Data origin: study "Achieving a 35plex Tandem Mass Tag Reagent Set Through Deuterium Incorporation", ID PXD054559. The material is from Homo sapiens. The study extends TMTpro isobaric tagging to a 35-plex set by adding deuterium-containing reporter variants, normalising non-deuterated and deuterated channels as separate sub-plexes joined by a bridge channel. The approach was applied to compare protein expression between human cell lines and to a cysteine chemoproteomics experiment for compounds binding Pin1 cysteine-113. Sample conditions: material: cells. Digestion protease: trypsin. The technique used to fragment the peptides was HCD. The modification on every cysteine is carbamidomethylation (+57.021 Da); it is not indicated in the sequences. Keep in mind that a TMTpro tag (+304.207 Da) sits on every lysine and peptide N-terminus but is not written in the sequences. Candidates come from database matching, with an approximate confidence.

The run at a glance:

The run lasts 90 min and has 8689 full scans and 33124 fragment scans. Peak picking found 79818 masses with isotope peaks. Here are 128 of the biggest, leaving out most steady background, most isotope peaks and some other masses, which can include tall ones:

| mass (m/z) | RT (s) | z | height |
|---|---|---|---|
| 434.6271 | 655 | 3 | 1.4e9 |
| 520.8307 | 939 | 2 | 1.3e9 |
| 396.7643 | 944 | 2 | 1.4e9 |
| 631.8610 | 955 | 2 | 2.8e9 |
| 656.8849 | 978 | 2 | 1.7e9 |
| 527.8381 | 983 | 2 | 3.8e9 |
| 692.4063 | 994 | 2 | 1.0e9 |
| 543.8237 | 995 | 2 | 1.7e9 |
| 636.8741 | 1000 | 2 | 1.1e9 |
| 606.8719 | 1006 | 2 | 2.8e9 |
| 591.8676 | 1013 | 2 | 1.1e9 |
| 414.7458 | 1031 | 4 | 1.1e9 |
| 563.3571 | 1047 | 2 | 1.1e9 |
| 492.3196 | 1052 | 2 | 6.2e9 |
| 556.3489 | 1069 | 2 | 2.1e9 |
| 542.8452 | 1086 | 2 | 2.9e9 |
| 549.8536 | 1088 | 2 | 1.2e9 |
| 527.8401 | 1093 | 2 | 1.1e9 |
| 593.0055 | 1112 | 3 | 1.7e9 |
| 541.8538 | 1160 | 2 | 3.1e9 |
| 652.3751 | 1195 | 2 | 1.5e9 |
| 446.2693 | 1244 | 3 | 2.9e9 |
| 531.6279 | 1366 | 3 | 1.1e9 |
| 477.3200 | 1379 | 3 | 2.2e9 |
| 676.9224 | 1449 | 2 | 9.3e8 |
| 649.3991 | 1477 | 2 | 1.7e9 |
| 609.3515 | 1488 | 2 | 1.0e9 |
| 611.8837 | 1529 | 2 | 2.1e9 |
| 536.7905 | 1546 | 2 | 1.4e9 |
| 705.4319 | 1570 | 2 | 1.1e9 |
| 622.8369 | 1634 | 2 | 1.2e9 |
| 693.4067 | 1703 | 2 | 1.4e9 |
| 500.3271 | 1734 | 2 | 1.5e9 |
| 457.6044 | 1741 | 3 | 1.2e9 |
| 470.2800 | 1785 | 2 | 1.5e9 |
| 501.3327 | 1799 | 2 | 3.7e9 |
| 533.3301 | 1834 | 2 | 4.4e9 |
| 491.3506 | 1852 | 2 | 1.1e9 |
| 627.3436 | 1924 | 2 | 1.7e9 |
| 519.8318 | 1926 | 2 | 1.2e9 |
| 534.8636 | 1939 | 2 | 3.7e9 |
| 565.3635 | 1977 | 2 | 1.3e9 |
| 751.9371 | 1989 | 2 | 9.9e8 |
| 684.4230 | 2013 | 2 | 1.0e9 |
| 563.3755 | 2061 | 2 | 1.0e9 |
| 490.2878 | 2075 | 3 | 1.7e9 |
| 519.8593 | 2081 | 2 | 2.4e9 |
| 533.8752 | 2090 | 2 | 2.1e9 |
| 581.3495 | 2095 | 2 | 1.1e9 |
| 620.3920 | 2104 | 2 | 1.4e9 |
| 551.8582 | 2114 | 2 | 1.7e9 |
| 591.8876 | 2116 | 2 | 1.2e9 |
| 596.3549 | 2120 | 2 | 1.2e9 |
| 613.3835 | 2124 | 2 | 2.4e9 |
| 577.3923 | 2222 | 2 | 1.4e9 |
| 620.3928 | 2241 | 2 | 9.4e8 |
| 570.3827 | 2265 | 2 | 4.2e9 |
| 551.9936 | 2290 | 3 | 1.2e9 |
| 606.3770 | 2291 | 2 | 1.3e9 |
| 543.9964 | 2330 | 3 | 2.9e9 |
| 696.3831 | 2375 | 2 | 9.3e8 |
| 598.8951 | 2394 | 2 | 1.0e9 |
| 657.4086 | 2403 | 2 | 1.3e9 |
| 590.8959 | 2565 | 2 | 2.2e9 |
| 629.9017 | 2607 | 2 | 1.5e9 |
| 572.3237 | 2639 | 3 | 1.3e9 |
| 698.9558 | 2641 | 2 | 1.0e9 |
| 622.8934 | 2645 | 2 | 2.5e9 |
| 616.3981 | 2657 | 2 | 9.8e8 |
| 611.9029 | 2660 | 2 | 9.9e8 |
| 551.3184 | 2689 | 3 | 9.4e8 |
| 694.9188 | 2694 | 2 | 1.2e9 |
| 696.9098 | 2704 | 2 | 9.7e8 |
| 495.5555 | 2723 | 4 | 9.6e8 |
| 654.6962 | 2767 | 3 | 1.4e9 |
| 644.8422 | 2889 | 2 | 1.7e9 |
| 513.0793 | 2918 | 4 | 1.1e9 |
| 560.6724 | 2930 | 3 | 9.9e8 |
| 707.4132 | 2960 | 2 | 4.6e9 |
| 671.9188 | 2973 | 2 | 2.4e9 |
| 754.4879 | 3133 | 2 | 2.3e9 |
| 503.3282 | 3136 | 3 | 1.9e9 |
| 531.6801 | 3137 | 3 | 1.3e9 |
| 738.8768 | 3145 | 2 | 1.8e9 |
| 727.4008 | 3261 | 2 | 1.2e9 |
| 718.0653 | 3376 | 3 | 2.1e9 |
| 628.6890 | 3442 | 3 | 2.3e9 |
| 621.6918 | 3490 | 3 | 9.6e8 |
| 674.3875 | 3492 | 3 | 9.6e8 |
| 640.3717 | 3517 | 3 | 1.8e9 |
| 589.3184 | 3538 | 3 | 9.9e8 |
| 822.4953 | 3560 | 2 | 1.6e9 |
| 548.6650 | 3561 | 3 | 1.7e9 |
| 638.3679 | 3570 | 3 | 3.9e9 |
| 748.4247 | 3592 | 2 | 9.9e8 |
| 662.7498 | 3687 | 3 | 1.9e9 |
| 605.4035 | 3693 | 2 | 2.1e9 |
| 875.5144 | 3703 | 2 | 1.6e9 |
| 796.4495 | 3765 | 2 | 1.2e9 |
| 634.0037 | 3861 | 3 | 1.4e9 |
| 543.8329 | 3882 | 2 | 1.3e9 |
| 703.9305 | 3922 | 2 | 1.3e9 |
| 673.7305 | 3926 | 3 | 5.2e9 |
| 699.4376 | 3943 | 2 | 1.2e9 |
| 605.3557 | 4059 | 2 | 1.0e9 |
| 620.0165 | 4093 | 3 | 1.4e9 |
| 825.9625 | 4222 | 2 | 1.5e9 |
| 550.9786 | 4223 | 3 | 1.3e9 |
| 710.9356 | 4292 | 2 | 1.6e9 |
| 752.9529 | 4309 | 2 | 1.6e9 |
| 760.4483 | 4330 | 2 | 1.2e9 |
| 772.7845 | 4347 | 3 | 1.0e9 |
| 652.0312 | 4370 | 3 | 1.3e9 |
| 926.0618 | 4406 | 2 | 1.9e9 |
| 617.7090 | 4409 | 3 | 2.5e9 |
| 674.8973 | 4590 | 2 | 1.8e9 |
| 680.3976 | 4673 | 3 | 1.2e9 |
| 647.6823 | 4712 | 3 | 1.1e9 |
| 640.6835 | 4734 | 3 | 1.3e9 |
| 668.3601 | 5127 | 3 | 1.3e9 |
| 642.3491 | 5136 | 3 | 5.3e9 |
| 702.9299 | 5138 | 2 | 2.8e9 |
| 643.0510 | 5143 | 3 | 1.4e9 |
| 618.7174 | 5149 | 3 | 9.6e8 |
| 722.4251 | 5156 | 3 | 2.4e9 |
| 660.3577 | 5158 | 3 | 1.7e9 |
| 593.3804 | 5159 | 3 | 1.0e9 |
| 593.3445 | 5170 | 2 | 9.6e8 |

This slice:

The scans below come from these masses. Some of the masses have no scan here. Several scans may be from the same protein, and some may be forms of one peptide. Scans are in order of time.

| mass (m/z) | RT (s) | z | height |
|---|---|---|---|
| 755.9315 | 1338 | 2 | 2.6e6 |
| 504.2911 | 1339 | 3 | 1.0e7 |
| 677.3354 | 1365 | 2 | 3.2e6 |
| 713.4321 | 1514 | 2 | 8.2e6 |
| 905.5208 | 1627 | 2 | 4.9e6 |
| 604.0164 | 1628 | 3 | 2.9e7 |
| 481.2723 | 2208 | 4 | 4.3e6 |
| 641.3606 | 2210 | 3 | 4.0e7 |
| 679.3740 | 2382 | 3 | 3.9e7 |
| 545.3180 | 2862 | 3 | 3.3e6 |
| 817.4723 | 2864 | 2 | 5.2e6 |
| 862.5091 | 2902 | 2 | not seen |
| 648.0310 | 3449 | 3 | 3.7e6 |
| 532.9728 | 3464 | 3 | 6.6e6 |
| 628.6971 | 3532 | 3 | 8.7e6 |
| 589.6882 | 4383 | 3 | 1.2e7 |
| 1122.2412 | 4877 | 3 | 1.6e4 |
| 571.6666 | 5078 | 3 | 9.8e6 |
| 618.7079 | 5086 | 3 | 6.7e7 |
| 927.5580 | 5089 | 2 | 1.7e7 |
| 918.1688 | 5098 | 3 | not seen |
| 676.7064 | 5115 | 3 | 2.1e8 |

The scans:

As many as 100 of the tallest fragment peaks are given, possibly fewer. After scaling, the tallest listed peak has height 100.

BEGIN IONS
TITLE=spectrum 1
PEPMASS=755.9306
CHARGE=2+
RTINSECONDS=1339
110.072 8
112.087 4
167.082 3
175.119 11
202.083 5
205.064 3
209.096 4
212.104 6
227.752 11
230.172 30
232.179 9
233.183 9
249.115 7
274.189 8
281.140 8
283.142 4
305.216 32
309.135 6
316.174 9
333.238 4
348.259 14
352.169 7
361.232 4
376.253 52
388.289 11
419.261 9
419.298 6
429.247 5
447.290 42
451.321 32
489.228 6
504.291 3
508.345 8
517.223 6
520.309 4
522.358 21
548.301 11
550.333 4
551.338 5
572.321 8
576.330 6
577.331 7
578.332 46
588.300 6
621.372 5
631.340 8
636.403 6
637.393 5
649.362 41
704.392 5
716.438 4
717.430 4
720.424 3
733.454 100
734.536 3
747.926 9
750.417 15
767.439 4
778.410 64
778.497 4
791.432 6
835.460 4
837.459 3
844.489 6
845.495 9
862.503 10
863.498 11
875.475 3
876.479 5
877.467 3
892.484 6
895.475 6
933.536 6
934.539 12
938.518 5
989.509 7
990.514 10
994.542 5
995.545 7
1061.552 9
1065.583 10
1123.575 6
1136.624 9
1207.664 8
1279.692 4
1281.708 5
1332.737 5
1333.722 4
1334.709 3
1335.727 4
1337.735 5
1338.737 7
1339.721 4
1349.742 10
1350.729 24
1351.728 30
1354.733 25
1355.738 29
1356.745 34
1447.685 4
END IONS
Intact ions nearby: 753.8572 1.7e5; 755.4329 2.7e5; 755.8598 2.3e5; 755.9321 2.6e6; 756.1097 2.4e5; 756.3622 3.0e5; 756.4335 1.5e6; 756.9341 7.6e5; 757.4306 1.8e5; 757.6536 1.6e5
Hits:
- AAMAEPNAK: 0.99
From: Squalene monooxygenase (SQLE, Q14534)
Ion assignments: 212.104 [PN internal], 283.142 [PNA internal], 305.216 [cleaved tag], 348.259 [a1], 376.253 [b1], 419.298 [a2], 447.290 [b2], 451.321 [y1], 522.358 [y2], 550.333 [a3], 578.332 [b3], 621.372 [a4], 636.403 [y3], 649.362 [b4], 733.454 [y4], 750.417 [a5], 778.410 [b5], 844.489 [y5-H2O], 862.503 [y5], 933.536 [y6], 989.509 [b7]

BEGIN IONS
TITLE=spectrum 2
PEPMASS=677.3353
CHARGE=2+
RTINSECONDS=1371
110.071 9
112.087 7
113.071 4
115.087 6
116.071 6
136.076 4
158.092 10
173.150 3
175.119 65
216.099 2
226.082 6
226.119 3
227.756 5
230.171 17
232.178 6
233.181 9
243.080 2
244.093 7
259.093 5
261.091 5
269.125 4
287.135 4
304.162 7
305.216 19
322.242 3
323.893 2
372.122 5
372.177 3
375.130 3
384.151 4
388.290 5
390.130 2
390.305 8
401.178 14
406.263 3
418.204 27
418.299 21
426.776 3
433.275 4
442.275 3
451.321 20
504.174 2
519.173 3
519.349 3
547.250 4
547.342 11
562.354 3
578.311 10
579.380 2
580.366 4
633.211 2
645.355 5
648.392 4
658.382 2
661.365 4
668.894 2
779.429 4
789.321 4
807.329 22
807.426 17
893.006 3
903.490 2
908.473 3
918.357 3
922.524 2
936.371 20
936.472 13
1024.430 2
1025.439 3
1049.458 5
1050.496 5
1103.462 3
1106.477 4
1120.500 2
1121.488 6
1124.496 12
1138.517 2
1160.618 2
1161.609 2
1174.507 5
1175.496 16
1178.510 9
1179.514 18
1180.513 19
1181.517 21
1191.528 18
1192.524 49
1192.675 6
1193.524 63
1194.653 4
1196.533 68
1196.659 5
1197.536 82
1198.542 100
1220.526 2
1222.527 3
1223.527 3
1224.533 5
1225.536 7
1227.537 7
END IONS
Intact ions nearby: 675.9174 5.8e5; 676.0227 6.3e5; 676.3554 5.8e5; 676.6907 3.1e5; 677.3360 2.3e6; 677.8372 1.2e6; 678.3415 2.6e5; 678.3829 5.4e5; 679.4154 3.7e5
Hits:
- IEEMENER: 0.99
From: Structural maintenance of chromosomes protein 5 (SMC5, Q8IY18)
Ion assignments: 112.087 [immonium R-NH3], 158.092 [y1-NH3], 175.119 [y1], 287.135 [y2-NH3], 304.162 [y2], 305.216 [cleaved tag], 372.122 [EEM-H2O internal], 390.130 [EEM internal], 390.305 [a1], 401.178 [y3-NH3], 418.204 [y3], 418.299 [b1], 504.174 [EMEN internal], 519.173 [EEME internal], 519.349 [a2], 547.250 [y4], 547.342 [b2], 648.392 [a3], 658.382 [b3-H2O], 779.429 [a4], 789.321 [y6-H2O], 807.329 [y6], 807.426 [b4], 908.473 [a5], 918.357 [y7-H2O], 936.371 [y7], 936.472 [b5], 1050.496 [b6]

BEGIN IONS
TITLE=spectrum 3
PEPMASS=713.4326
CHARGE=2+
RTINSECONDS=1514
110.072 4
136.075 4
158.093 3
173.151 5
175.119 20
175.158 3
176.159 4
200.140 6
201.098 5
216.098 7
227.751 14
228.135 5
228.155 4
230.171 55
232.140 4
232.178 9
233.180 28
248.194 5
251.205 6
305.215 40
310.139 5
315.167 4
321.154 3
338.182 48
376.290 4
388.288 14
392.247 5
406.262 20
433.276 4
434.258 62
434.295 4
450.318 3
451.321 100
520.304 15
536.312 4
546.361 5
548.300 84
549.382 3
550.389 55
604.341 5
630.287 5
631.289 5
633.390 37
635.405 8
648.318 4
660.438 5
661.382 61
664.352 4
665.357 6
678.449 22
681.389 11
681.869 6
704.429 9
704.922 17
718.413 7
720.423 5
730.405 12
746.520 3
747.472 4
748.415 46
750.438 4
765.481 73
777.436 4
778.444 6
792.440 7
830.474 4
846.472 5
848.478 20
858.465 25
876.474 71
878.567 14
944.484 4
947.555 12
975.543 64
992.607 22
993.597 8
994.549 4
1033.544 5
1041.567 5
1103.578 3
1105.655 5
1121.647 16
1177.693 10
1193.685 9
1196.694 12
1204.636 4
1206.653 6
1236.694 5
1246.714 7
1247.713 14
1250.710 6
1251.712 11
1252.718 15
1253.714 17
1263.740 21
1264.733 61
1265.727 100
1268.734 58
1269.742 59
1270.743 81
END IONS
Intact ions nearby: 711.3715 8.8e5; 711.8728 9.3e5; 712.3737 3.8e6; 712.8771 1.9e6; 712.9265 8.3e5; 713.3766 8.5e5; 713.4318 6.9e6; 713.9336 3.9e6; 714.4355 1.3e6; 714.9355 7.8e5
Hits:
- ENISQVK: 0.99
From: Structural maintenance of chromosomes protein 5 (SMC5, Q8IY18)
Ion assignments: 200.140 [NI-CO internal], 216.098 [SQ internal], 228.135 [NI internal], 305.215 [cleaved tag], 315.167 [NIS internal], 406.262 [a1], 434.258 [b1], 434.295 [y1-NH3], 451.321 [y1], 520.304 [a2], 548.300 [b2], 550.389 [y2], 633.390 [a3], 660.438 [y3-H2O], 661.382 [b3], 678.449 [y3], 704.429 [prec-H2O^2], 704.922 [prec-NH3^2], 720.423 [a4], 730.405 [b4-H2O], 747.472 [y4-H2O], 748.415 [b4], 765.481 [y4], 848.478 [a5], 858.465 [b5-H2O], 876.474 [b5], 878.567 [y5], 947.555 [a6], 975.543 [b6], 992.607 [y6]

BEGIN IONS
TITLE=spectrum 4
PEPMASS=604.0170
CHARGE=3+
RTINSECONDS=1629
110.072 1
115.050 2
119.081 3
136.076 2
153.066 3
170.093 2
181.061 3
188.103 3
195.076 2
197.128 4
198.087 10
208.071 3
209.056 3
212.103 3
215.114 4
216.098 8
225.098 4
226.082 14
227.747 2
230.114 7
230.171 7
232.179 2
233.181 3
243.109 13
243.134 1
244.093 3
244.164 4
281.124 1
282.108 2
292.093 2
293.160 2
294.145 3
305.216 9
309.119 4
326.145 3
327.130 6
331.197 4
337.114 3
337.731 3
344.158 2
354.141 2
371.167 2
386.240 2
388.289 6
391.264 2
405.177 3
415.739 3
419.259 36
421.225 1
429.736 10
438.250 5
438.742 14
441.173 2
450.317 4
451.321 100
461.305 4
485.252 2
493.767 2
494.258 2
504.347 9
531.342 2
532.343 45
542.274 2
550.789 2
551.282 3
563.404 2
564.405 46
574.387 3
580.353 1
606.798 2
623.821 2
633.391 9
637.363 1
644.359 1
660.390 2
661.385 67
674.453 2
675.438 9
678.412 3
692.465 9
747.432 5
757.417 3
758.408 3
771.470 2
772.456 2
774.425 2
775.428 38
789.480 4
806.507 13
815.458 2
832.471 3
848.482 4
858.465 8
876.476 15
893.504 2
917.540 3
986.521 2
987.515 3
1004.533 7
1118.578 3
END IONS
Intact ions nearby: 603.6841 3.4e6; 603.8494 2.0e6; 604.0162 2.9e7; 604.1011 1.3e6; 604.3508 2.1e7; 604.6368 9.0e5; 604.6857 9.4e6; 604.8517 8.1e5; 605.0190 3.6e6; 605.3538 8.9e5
Hits:
- NLENTQNQIK: 0.99
From: Uveal autoantigen with coiled-coil domains and ankyrin repeats (UACA, Q9BZF9)
Ion assignments: 188.103 [NT-CO internal], 198.087 [NT-H2O internal], 212.103 [TQ-H2O internal], 215.114 [QN-CO internal], 216.098 [NT internal], 226.082 [EN-H2O internal], 230.114 [TQ internal], 243.109 [QN internal], 243.134 [LE internal], 244.093 [EN internal], 305.216 [cleaved tag], 326.145 [NTQ-H2O internal], 344.158 [NTQ internal], 371.167 [QNQ internal], 391.264 [a1], 419.259 [b1], 451.321 [y1], 504.347 [a2], 532.343 [b2], 564.405 [y2], 633.391 [a3], 644.359 [b3-NH3], 661.385 [b3], 674.453 [y3-H2O], 675.438 [y3-NH3], 692.465 [y3], 747.432 [a4], 757.417 [b4-H2O], 758.408 [b4-NH3], 775.428 [b4], 789.480 [y4-NH3], 806.507 [y4], 848.482 [a5], 858.465 [b5-H2O], 876.476 [b5], 917.540 [y5-NH3], 986.521 [b6-H2O], 987.515 [b6-NH3], 1004.533 [b6], 1118.578 [b7]

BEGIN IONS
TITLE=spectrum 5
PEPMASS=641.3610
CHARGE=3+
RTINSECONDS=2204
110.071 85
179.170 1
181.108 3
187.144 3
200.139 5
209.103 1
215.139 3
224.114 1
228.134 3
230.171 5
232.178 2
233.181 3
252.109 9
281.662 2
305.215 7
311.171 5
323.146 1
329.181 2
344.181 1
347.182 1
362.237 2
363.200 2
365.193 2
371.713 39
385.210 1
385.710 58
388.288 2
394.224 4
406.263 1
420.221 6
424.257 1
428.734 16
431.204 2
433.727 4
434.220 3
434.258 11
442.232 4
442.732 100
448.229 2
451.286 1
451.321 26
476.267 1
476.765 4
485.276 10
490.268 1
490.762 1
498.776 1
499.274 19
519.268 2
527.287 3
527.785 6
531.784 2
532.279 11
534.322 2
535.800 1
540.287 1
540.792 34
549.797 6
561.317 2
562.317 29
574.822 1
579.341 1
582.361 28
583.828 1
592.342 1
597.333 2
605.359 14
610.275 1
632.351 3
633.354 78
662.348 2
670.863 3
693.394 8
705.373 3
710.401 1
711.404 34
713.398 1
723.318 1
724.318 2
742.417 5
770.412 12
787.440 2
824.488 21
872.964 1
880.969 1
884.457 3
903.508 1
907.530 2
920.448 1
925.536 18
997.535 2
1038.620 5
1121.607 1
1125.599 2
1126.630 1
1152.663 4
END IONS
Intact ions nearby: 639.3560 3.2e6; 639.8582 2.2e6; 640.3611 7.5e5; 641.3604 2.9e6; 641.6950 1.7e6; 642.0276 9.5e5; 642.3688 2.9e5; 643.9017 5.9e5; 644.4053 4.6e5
Hits:
- EQAHNLTIEMK: 0.99
From: Uveal autoantigen with coiled-coil domains and ankyrin repeats (UACA, Q9BZF9)
Ion assignments: 110.071 [immonium H], 181.108 [AH-CO internal], 187.144 [LT-CO internal], 200.139 [NL-CO internal], 209.103 [AH internal], 215.139 [LT internal], 224.114 [HN-CO internal], 228.134 [NL internal], 252.109 [HN internal], 305.215 [cleaved tag], 311.171 [NLT-H2O internal], 323.146 [AHN internal], 329.181 [NLT internal], 344.181 [TIE internal], 365.193 [HNL internal], 385.710 [b4^2], 406.263 [a1], 433.727 [b5-H2O^2], 434.220 [b5-NH3^2], 434.258 [b1], 442.732 [b5^2], 451.321 [y1], 490.268 [b6-H2O^2], 490.762 [b6-NH3^2], 499.274 [b6^2], 534.322 [a2], 540.792 [b7-H2O^2], 549.797 [b7^2], 562.317 [b2], 582.361 [y2], 597.333 [b8-H2O^2], 605.359 [a3], 633.354 [b3], 662.348 [b9-NH3^2], 670.863 [b9^2], 693.394 [y3-H2O], 711.404 [y3], 742.417 [a4], 770.412 [b4], 824.488 [y4], 884.457 [b5], 907.530 [y5-H2O], 925.536 [y5], 997.535 [b6], 1038.620 [y6], 1152.663 [y7]

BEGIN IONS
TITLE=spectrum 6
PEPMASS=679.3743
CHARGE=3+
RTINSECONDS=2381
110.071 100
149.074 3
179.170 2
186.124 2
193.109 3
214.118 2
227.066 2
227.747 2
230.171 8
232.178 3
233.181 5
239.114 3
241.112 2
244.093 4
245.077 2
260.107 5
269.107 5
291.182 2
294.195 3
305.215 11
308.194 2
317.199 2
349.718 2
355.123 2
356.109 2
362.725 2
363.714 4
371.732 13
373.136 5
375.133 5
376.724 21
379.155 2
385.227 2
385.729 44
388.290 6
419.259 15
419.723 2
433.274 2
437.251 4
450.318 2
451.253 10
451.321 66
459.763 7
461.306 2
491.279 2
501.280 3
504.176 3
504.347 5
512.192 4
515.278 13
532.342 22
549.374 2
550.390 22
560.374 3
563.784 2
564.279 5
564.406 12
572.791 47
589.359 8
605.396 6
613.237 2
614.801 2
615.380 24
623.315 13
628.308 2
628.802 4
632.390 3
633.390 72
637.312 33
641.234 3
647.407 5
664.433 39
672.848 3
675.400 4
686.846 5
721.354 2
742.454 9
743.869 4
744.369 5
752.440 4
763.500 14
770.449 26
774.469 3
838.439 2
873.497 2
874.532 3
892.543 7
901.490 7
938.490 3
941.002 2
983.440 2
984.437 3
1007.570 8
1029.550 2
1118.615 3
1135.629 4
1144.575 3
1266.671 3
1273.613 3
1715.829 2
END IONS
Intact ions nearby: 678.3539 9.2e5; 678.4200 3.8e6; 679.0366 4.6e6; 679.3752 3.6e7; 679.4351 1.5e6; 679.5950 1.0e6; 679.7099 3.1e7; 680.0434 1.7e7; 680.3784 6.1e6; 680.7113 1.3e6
Hits:
- NLTHMQDEVNVK: 0.99
From: Uveal autoantigen with coiled-coil domains and ankyrin repeats (UACA, Q9BZF9)
Ion assignments: 110.071 [immonium H], 186.124 [VN-CO internal], 214.118 [VN internal], 227.066 [DE-H2O internal], 239.114 [TH internal], 241.112 [HM-CO internal], 244.093 [QD internal], 245.077 [DE internal], 260.107 [MQ internal], 269.107 [HM internal], 305.215 [cleaved tag], 355.123 [QDE-H2O internal], 373.136 [QDE internal], 375.133 [MQD internal], 376.724 [b4-H2O^2], 385.729 [b4^2], 419.259 [b1], 451.253 [b5^2], 451.321 [y1], 504.176 [MQDE internal], 504.347 [a2], 512.192 [HMQD internal], 515.278 [b6^2], 532.342 [b2], 550.390 [y2], 563.784 [b7-H2O^2], 564.279 [b7-NH3^2], 572.791 [b7^2], 605.396 [a3], 615.380 [b3-H2O], 628.308 [b8-H2O^2], 628.802 [b8-NH3^2], 633.390 [b3], 637.312 [b8^2], 647.407 [y3-NH3], 664.433 [y3], 686.846 [b9^2], 742.454 [a4], 743.869 [b10^2], 744.369 [b10^2 isotope], 752.440 [b4-H2O], 763.500 [y4], 770.449 [b4], 873.497 [a5], 874.532 [y5-H2O], 892.543 [y5], 901.490 [b5], 1007.570 [y6], 1029.550 [b6], 1135.629 [y7], 1144.575 [b7], 1266.671 [y8], 1273.613 [b8]

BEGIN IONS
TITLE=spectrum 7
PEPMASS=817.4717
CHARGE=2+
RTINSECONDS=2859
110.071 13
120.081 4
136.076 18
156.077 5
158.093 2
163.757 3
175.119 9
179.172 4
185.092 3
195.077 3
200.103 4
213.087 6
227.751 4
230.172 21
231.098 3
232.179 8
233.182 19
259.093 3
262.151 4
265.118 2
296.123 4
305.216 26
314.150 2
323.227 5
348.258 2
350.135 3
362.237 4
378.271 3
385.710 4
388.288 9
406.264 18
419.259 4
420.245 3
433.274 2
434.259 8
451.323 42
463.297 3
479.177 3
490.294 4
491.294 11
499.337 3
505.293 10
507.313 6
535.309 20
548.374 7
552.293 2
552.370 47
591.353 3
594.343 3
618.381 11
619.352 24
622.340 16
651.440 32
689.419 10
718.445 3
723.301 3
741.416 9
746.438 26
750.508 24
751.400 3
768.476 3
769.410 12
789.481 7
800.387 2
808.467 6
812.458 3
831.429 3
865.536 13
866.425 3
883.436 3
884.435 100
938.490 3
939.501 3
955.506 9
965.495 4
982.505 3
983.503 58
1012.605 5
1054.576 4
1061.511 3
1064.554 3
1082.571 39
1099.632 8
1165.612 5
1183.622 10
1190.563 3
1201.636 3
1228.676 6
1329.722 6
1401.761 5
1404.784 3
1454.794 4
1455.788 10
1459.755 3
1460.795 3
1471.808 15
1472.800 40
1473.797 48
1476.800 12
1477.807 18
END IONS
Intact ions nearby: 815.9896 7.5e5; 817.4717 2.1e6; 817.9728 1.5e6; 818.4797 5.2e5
Hits:
- TESFDVVTK: 0.99
From: Claudin domain-containing protein 1 (CLDND1, Q9NY35)
Ion assignments: 120.081 [immonium F], 305.216 [cleaved tag], 350.135 [SFD internal], 378.271 [a1], 406.264 [b1], 433.274 [y5^2], 451.323 [y1], 479.177 [ESFD internal], 507.313 [a2], 535.309 [b2], 552.370 [y2], 594.343 [a3], 622.340 [b3], 651.440 [y3], 741.416 [a4], 750.508 [y4], 751.400 [b4-H2O], 769.410 [b4], 808.467 [prec-H2O^2], 865.536 [y5], 866.425 [b5-H2O], 884.435 [b5], 955.506 [a6], 965.495 [b6-H2O], 983.503 [b6], 1012.605 [y6], 1054.576 [a7], 1064.554 [b7-H2O], 1082.571 [b7], 1099.632 [y7], 1165.612 [b8-H2O], 1183.622 [b8], 1228.676 [y8]

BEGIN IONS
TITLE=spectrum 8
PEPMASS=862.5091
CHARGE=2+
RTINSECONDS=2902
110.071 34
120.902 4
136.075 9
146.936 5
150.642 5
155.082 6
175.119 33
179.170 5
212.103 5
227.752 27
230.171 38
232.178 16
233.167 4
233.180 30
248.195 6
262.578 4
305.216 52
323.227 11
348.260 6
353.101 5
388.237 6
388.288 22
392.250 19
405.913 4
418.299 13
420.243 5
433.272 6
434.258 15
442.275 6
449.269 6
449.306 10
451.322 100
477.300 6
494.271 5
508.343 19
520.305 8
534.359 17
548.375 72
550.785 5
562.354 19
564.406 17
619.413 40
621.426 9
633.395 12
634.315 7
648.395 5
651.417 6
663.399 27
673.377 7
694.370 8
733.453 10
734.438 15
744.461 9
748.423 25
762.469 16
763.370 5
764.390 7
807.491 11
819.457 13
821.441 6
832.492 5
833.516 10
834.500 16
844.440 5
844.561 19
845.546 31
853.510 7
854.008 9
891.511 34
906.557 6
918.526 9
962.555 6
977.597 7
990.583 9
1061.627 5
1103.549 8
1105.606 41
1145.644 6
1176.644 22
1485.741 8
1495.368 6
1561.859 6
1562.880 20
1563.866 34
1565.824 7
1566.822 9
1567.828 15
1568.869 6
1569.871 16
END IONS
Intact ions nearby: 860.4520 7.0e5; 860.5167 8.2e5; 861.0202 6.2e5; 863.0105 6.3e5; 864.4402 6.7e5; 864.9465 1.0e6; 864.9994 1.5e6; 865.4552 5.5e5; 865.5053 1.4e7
Hits:
- SGLTVEVDAPK: 0.99
From: Keratin, type I cytoskeletal 18 (KRT18, P05783) (or a close relative)
Ion assignments: 305.216 [cleaved tag], 392.250 [b1], 449.269 [b2], 451.322 [y1], 534.359 [a3], 548.375 [y2], 562.354 [b3], 619.413 [y3], 663.399 [b4], 734.438 [y4], 744.461 [b5-H2O], 762.469 [b5], 833.516 [y5], 853.510 [prec-H2O^2], 854.008 [prec-NH3^2], 891.511 [b6], 962.555 [y6], 990.583 [b7], 1061.627 [y7], 1105.606 [b8], 1145.644 [y8-NH3], 1176.644 [b9]

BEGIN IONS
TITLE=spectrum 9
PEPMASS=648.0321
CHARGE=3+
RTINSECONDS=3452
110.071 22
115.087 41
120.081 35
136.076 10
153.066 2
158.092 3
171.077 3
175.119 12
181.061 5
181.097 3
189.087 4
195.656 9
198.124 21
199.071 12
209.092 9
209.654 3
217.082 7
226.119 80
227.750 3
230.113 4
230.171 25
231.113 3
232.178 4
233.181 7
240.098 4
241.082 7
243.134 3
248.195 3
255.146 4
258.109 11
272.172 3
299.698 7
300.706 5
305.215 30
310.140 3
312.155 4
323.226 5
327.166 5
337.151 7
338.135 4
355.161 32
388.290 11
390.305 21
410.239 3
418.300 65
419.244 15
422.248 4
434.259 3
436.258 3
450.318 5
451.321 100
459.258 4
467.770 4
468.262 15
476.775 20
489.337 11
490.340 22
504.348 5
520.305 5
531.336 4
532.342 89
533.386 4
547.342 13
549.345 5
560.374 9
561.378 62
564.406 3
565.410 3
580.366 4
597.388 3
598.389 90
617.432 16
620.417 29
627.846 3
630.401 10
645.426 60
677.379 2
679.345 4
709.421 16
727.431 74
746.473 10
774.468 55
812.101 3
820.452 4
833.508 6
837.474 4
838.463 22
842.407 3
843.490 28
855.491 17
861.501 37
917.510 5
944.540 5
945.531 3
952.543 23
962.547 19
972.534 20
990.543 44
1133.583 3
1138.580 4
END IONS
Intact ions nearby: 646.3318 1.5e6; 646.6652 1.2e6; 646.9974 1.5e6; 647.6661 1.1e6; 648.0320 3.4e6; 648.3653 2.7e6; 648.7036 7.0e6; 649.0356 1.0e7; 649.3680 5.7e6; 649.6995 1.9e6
Hits:
- INLESEPQEFK: 0.99
From: Isoform 2 of PDZ and LIM domain protein 3 (PDLIM3, Q53GG5-2) (or a close relative)
Ion assignments: 120.081 [immonium F], 189.087 [ES-CO internal], 198.124 [PQ-CO internal], 199.071 [ES-H2O internal], 217.082 [ES internal], 226.119 [PQ internal], 230.113 [QE-CO internal], 240.098 [QE-H2O internal], 243.134 [LE internal], 258.109 [QE internal], 299.698 [y2^2], 305.215 [cleaved tag], 337.151 [EPQ-H2O internal], 355.161 [EPQ internal], 390.305 [a1], 418.300 [b1], 419.244 [y4-H2O^2], 451.321 [y1], 467.770 [y5-H2O^2], 468.262 [y5-NH3^2], 476.775 [y5^2], 504.348 [a2], 532.342 [b2], 598.389 [y2], 617.432 [a3], 645.426 [b3], 709.421 [y3-H2O], 727.431 [y3], 746.473 [a4], 774.468 [b4], 833.508 [a5], 837.474 [y4-H2O], 838.463 [y4-NH3], 843.490 [b5-H2O], 855.491 [y4], 861.501 [b5], 952.543 [y5], 962.547 [a6], 972.534 [b6-H2O], 990.543 [b6]

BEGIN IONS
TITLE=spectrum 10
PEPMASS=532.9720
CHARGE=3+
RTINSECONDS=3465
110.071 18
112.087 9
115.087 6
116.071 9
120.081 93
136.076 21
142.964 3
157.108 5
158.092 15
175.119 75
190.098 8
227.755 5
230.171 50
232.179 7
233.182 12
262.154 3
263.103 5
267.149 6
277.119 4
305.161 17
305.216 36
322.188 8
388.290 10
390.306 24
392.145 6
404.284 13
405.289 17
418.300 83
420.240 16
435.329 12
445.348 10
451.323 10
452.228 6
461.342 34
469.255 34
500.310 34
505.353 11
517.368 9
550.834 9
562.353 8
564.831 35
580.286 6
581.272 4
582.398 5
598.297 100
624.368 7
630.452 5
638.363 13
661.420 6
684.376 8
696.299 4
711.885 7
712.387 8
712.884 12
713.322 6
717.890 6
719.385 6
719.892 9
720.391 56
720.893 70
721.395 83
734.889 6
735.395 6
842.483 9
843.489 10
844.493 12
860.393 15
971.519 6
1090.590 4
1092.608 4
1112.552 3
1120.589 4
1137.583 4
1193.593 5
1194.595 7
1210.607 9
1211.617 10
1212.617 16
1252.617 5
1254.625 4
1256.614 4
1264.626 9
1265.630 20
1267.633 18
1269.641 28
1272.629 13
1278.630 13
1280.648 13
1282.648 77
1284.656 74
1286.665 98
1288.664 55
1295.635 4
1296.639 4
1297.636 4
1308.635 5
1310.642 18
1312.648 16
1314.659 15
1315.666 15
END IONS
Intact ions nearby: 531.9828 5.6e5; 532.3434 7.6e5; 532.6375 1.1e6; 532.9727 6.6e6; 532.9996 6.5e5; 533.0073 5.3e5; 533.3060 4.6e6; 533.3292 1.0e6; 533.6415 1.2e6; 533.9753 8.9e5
Hits:
- KFDEFFR: 0.99
From: Glypican-6 (GPC6, Q9Y625)
Ion assignments: 112.087 [immonium R-NH3], 120.081 [immonium F], 157.108 [y1-H2O], 158.092 [y1-NH3], 175.119 [y1], 305.161 [y2-NH3], 305.216 [cleaved tag], 322.188 [y2], 392.145 [FDE internal], 452.228 [y3-NH3], 469.255 [y3], 500.310 [b3^2], 564.831 [b4^2], 580.286 [y4-H2O], 581.272 [y4-NH3], 598.297 [y4], 638.363 [b5^2], 696.299 [y5-NH3], 713.322 [y5], 860.393 [y6]

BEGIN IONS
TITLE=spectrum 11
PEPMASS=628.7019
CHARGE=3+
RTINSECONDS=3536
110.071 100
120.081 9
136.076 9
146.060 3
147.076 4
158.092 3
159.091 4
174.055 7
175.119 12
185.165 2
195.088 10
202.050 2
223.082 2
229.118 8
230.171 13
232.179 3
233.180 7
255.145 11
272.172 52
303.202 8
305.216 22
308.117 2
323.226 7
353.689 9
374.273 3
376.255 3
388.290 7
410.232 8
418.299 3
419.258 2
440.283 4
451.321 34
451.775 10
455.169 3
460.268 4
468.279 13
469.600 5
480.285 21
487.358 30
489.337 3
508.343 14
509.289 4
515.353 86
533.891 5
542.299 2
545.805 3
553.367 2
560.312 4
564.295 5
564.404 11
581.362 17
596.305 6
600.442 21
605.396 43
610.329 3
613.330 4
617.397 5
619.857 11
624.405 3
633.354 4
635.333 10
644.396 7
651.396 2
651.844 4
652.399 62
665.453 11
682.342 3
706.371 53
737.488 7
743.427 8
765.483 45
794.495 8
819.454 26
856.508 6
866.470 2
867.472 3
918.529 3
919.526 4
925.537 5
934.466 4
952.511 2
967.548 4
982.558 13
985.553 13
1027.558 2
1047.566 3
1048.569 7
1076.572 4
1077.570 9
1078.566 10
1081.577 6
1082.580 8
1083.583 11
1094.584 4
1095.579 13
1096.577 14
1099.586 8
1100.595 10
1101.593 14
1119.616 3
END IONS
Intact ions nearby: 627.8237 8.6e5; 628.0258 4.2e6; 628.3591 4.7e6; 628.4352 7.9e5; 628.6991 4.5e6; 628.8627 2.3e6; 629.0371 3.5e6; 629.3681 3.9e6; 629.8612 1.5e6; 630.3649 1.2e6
Hits:
- YLAIHGMETLK: 0.99
From: Zinc finger protein 346 (ZNF346, Q9UL40)
Ion assignments: 110.071 [immonium H], 136.076 [immonium Y], 305.216 [cleaved tag], 440.283 [a1], 451.321 [y1], 451.775 [b5^2], 455.169 [HGME internal], 468.279 [b1], 480.285 [b6^2], 545.805 [b7^2], 553.367 [a2], 560.312 [y7^2], 564.404 [y2], 581.362 [b2], 610.329 [b8^2], 624.405 [a3], 651.844 [b9-H2O^2], 652.399 [b3], 665.453 [y3], 737.488 [a4], 765.483 [b4], 794.495 [y4], 925.537 [y5], 982.558 [y6], 1119.616 [y7]

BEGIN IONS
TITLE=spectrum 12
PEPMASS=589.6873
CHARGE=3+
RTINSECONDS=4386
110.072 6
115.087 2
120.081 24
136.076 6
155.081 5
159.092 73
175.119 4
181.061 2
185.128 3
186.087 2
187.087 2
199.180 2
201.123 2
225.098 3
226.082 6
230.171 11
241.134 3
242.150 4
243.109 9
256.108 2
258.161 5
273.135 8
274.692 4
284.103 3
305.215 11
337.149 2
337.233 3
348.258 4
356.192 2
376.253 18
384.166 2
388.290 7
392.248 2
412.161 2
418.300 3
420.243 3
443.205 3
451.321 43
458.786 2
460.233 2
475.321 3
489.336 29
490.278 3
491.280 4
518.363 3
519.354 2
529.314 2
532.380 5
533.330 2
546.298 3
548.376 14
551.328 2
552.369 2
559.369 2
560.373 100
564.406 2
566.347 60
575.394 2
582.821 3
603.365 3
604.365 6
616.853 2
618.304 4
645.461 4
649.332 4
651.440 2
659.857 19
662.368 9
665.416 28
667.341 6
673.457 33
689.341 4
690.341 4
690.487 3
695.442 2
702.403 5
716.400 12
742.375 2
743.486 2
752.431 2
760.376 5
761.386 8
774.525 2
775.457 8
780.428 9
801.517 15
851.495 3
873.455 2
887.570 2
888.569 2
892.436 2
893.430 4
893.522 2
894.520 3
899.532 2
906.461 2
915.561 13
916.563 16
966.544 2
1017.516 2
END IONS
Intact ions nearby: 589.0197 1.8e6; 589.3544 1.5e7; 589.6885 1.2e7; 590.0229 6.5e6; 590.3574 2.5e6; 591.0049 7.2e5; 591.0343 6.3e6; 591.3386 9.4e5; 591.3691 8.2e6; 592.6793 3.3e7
Hits:
- ALAIQNWVDK isolated at M+1: 0.99
From: Cytoplasmic dynein 2 heavy chain 1 (DYNC2H1, Q8NCM8)
Ion assignments: 159.092 [immonium W], 185.128 [LA internal], 242.150 [IQ internal], 243.109 [QN internal], 305.215 [cleaved tag], 348.258 [a1], 356.192 [IQN internal], 376.253 [b1], 451.321 [y1], 489.336 [b2], 532.380 [a3], 560.373 [b3], 566.347 [y2], 645.461 [a4], 665.416 [y3], 673.457 [b4], 801.517 [b5], 851.495 [y4], 887.570 [a6], 888.569 [a6 isotope], 915.561 [b6], 916.563 [b6 isotope]

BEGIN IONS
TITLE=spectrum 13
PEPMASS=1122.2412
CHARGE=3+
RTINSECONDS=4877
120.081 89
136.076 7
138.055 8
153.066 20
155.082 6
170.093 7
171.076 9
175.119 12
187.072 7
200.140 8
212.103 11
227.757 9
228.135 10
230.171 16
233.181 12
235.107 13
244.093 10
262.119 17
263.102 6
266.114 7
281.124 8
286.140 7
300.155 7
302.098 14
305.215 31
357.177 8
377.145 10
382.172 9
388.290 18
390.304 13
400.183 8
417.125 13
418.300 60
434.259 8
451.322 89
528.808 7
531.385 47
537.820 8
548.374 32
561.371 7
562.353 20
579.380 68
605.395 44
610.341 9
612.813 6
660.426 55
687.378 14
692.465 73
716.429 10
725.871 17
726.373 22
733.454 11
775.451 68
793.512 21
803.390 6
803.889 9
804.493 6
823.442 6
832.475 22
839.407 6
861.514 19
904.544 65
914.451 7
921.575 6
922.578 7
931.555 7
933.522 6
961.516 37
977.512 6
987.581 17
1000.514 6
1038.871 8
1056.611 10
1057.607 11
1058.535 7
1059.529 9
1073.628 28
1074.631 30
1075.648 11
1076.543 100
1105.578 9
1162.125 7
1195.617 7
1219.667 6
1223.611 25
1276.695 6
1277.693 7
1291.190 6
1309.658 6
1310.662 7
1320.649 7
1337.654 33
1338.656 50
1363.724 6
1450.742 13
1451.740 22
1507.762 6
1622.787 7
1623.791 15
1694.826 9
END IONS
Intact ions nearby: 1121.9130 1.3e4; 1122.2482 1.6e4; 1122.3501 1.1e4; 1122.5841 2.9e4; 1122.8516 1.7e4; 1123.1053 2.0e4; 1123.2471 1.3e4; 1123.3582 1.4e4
Hits:
- LLEDGEDFNLGDALDSSNSM[Oxidation]QTIQK: 0.90
From: Keratin, type I cytoskeletal 18 (KRT18, P05783) (or a close relative)
Ion assignments: 120.081 [immonium F], 187.072 [GE internal], 200.140 [NL-CO internal], 228.135 [NL internal], 235.107 [DF-CO internal], 244.093 [GDA internal], 262.119 [FN internal], 263.102 [DF internal], 286.140 [LGD internal], 300.155 [DAL internal], 302.098 [EDG internal], 305.215 [cleaved tag], 357.177 [LGDA internal], 377.145 [DFN internal], 390.304 [a1], 400.183 [NLGD internal], 417.125 [DGED internal], 418.300 [b1], 451.322 [y1], 531.385 [b2], 561.371 [y2-H2O], 562.353 [y2-NH3], 579.380 [y2], 660.426 [b3], 692.465 [y3], 775.451 [b4], 793.512 [y4], 832.475 [b5], 904.544 [y5-NH3], 921.575 [y5], 922.578 [y5 isotope], 933.522 [a6], 961.516 [b6], 1058.535 [b7-H2O], 1076.543 [b7], 1195.617 [a8], 1223.611 [b8], 1309.658 [a9], 1310.662 [a9 isotope], 1337.654 [b9], 1338.656 [b9 isotope], 1450.742 [b10], 1451.740 [b10 isotope], 1507.762 [b11], 1622.787 [b12]

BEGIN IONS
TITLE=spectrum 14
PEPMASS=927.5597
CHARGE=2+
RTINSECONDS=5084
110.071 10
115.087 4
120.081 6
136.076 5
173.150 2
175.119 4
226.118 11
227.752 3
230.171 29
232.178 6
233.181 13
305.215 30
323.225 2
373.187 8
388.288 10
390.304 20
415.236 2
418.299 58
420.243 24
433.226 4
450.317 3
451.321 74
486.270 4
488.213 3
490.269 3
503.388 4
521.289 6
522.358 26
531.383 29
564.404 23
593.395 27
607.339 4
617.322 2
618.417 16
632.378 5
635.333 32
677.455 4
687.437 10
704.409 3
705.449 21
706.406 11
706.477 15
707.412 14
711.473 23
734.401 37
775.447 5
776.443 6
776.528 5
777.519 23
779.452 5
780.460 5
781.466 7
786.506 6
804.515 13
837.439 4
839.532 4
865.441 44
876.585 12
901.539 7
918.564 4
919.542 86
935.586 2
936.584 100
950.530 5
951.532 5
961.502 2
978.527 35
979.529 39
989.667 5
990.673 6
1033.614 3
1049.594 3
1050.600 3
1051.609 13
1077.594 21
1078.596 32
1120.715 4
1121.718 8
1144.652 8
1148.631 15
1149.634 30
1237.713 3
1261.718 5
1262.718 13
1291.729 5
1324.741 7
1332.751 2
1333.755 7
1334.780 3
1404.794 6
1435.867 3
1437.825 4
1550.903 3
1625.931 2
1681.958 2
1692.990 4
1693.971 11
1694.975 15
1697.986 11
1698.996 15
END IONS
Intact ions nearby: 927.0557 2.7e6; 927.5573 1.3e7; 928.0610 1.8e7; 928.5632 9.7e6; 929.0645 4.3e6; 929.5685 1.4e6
Hits:
- DTNVMLVALAAK: 0.99
From: Cytoskeleton-associated protein 5 (CKAP5, Q14008)
Ion assignments: 305.215 [cleaved tag], 415.236 [MLVA internal], 420.243 [b1], 451.321 [y1], 521.289 [b2], 522.358 [y2], 593.395 [y3], 607.339 [a3], 617.322 [b3-H2O], 635.333 [b3], 706.406 [a4], 706.477 [y4], 734.401 [b4], 777.519 [y5], 865.441 [b5], 876.585 [y6], 950.530 [a6], 951.532 [a6 isotope], 961.502 [b6-NH3], 978.527 [b6], 979.529 [b6 isotope], 989.667 [y7], 990.673 [y7 isotope], 1049.594 [a7], 1050.600 [a7 isotope], 1077.594 [b7], 1120.715 [y8], 1148.631 [b8], 1261.718 [b9], 1332.751 [b10]

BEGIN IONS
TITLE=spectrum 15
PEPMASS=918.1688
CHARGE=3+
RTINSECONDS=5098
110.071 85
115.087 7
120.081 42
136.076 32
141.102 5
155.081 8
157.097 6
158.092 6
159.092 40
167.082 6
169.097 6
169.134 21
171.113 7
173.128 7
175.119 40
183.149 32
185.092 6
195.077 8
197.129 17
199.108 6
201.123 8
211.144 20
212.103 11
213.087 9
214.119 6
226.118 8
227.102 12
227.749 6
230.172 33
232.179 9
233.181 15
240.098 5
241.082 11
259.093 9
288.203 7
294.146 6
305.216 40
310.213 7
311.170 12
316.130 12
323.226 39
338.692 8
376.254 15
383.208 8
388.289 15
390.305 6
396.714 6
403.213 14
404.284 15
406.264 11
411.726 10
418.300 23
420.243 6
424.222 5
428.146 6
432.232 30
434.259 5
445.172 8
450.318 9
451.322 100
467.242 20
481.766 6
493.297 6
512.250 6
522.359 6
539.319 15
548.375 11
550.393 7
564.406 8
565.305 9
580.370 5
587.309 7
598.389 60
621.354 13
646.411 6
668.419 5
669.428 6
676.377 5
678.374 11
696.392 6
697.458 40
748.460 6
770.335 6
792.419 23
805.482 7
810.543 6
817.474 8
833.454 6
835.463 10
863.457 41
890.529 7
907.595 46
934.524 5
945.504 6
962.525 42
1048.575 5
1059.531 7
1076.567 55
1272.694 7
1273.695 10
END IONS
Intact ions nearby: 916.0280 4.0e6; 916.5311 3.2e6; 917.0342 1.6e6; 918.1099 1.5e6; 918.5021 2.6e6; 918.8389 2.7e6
Hits:
- TSQGNAVNPVWEEEPIVFK: 0.99
From: 1-phosphatidylinositol 4,5-bisphosphate phosphodiesterase beta-1 (PLCB1, Q9NQ66)
Ion assignments: 120.081 [immonium F], 159.092 [immonium W], 305.216 [cleaved tag], 310.213 [PIV internal], 311.170 [VNP internal], 383.208 [PVW internal], 406.264 [b1], 445.172 [WEE internal], 451.322 [y1], 493.297 [b2], 512.250 [PVWE internal], 598.389 [y2], 621.354 [b3], 678.374 [b4], 697.458 [y3], 770.335 [PVWEEE internal], 792.419 [b5], 810.543 [y4], 835.463 [a6], 863.457 [b6], 907.595 [y5], 934.524 [a7], 962.525 [b7], 1048.575 [a8], 1076.567 [b8], 1272.694 [b10], 1273.695 [b10 isotope]

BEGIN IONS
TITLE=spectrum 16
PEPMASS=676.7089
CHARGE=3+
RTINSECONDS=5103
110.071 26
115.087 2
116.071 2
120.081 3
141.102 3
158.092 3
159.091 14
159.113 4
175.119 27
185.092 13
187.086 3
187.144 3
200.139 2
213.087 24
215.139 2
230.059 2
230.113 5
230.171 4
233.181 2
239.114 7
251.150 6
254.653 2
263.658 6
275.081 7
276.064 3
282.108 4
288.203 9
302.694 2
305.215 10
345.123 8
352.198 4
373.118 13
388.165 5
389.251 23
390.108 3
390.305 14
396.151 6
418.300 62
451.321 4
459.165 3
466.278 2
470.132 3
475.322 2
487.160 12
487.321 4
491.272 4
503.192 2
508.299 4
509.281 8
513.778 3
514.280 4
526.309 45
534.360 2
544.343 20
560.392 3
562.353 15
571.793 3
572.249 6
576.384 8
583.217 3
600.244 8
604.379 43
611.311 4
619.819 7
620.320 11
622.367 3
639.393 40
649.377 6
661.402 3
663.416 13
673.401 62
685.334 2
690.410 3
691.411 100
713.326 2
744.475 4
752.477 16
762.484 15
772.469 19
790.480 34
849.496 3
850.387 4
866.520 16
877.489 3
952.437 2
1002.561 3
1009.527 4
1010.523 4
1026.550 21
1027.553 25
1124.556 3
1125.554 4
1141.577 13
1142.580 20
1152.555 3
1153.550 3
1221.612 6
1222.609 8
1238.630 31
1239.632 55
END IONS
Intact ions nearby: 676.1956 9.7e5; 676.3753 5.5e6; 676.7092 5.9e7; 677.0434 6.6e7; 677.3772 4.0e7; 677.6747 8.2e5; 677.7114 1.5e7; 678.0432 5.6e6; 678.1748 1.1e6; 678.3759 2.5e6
Hits:
- LWSVPDCNLLHTLR: 0.99
From: U4/U6 small nuclear ribonucleoprotein Prp4 (PRPF4, O43172)
Ion assignments: 110.071 [immonium H], 158.092 [y1-NH3], 159.091 [immonium W], 175.119 [y1], 185.092 [PD-CO internal], 187.144 [TL-CO internal], 213.087 [PD internal], 215.139 [TL internal], 239.114 [HT internal], 251.150 [LH internal], 254.653 [y4-H2O^2], 263.658 [y4^2], 275.081 [CN internal], 276.064 [DC internal], 288.203 [y2], 305.215 [cleaved tag], 352.198 [LHT internal], 373.118 [PDC internal], 388.165 [CNL internal], 389.251 [y3], 390.108 [DCN internal], 390.305 [a1], 418.300 [b1], 487.160 [PDCN internal], 503.192 [DCNL internal], 508.299 [y4-H2O], 509.281 [y4-NH3], 513.778 [y8^2], 514.280 [y8^2 isotope], 526.309 [y4], 576.384 [a2], 600.244 [PDCNL internal], 604.379 [b2], 611.311 [y10-NH3^2], 619.819 [y10^2], 622.367 [y5-NH3], 639.393 [y5], 663.416 [a3], 673.401 [b3-H2O], 691.411 [b3], 713.326 [PDCNLL internal], 752.477 [y6], 762.484 [a4], 772.469 [b4-H2O], 790.480 [b4], 849.496 [y7-NH3], 866.520 [y7], 1002.561 [b6], 1009.527 [y8-NH3], 1010.523 [y8-NH3 isotope], 1026.550 [y8], 1027.553 [y8 isotope], 1124.556 [y9-NH3], 1125.554 [y9-NH3 isotope], 1141.577 [y9], 1221.612 [y10-NH3], 1222.609 [y10-NH3 isotope], 1238.630 [y10]

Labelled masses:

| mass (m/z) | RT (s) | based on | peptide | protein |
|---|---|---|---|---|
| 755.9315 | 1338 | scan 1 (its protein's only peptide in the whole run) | AAMAEPNAK | SQLE (rests on one peptide) |
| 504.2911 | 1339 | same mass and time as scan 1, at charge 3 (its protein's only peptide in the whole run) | AAMAEPNAK | SQLE (rests on one peptide) |
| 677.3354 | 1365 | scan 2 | IEEMENER | SMC5 |
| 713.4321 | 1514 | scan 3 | ENISQVK | SMC5 |
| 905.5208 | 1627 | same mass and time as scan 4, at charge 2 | NLENTQNQIK | UACA |
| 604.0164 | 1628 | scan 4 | NLENTQNQIK | UACA |
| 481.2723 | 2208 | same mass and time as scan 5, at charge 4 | EQAHNLTIEMK | UACA |
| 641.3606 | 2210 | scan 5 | EQAHNLTIEMK | UACA |
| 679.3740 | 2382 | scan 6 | NLTHMQDEVNVK | UACA |
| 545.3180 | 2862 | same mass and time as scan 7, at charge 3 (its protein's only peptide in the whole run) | TESFDVVTK | CLDND1 (rests on one peptide) |
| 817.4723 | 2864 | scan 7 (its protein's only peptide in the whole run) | TESFDVVTK | CLDND1 (rests on one peptide) |
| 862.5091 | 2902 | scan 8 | SGLTVEVDAPK | KRT18 (or a close relative) |
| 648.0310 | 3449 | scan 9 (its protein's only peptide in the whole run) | INLESEPQEFK | PDLIM3 (or a close relative) (rests on one peptide) |
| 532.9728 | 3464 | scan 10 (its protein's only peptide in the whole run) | KFDEFFR | GPC6 (rests on one peptide) |
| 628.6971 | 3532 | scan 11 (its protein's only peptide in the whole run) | YLAIHGMETLK | ZNF346 (rests on one peptide) |
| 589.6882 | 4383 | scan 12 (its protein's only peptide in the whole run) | ALAIQNWVDK isolated at M+1 | DYNC2H1 (rests on one peptide) |
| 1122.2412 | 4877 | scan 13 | LLEDGEDFNLGDALDSSNSM[Oxidation]QTIQK | KRT18 (or a close relative) |
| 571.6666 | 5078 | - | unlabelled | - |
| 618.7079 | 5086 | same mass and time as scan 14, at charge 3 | DTNVMLVALAAK | CKAP5 |
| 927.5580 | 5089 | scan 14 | DTNVMLVALAAK | CKAP5 |
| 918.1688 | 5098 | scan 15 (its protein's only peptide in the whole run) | TSQGNAVNPVWEEEPIVFK | PLCB1 (rests on one peptide) |
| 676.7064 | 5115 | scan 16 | LWSVPDCNLLHTLR | PRPF4 |

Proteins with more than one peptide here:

- Scans 2 and 3: 2 peptides of Structural maintenance of chromosomes protein 5 (SMC5, Q8IY18). These scans cover residues 310-317 and 919-925 of its 1101 residues.
- Scans 4, 5 and 6: 3 peptides of Uveal autoantigen with coiled-coil domains and ankyrin repeats (UACA, Q9BZF9). These scans cover residues 276-287, 731-741 and 910-919 of its 1416 residues.
- Scans 8 and 13: 2 peptides of Keratin, type I cytoskeletal 18 (KRT18, P05783). These scans cover residues 231-241 and 383-407 of its 430 residues.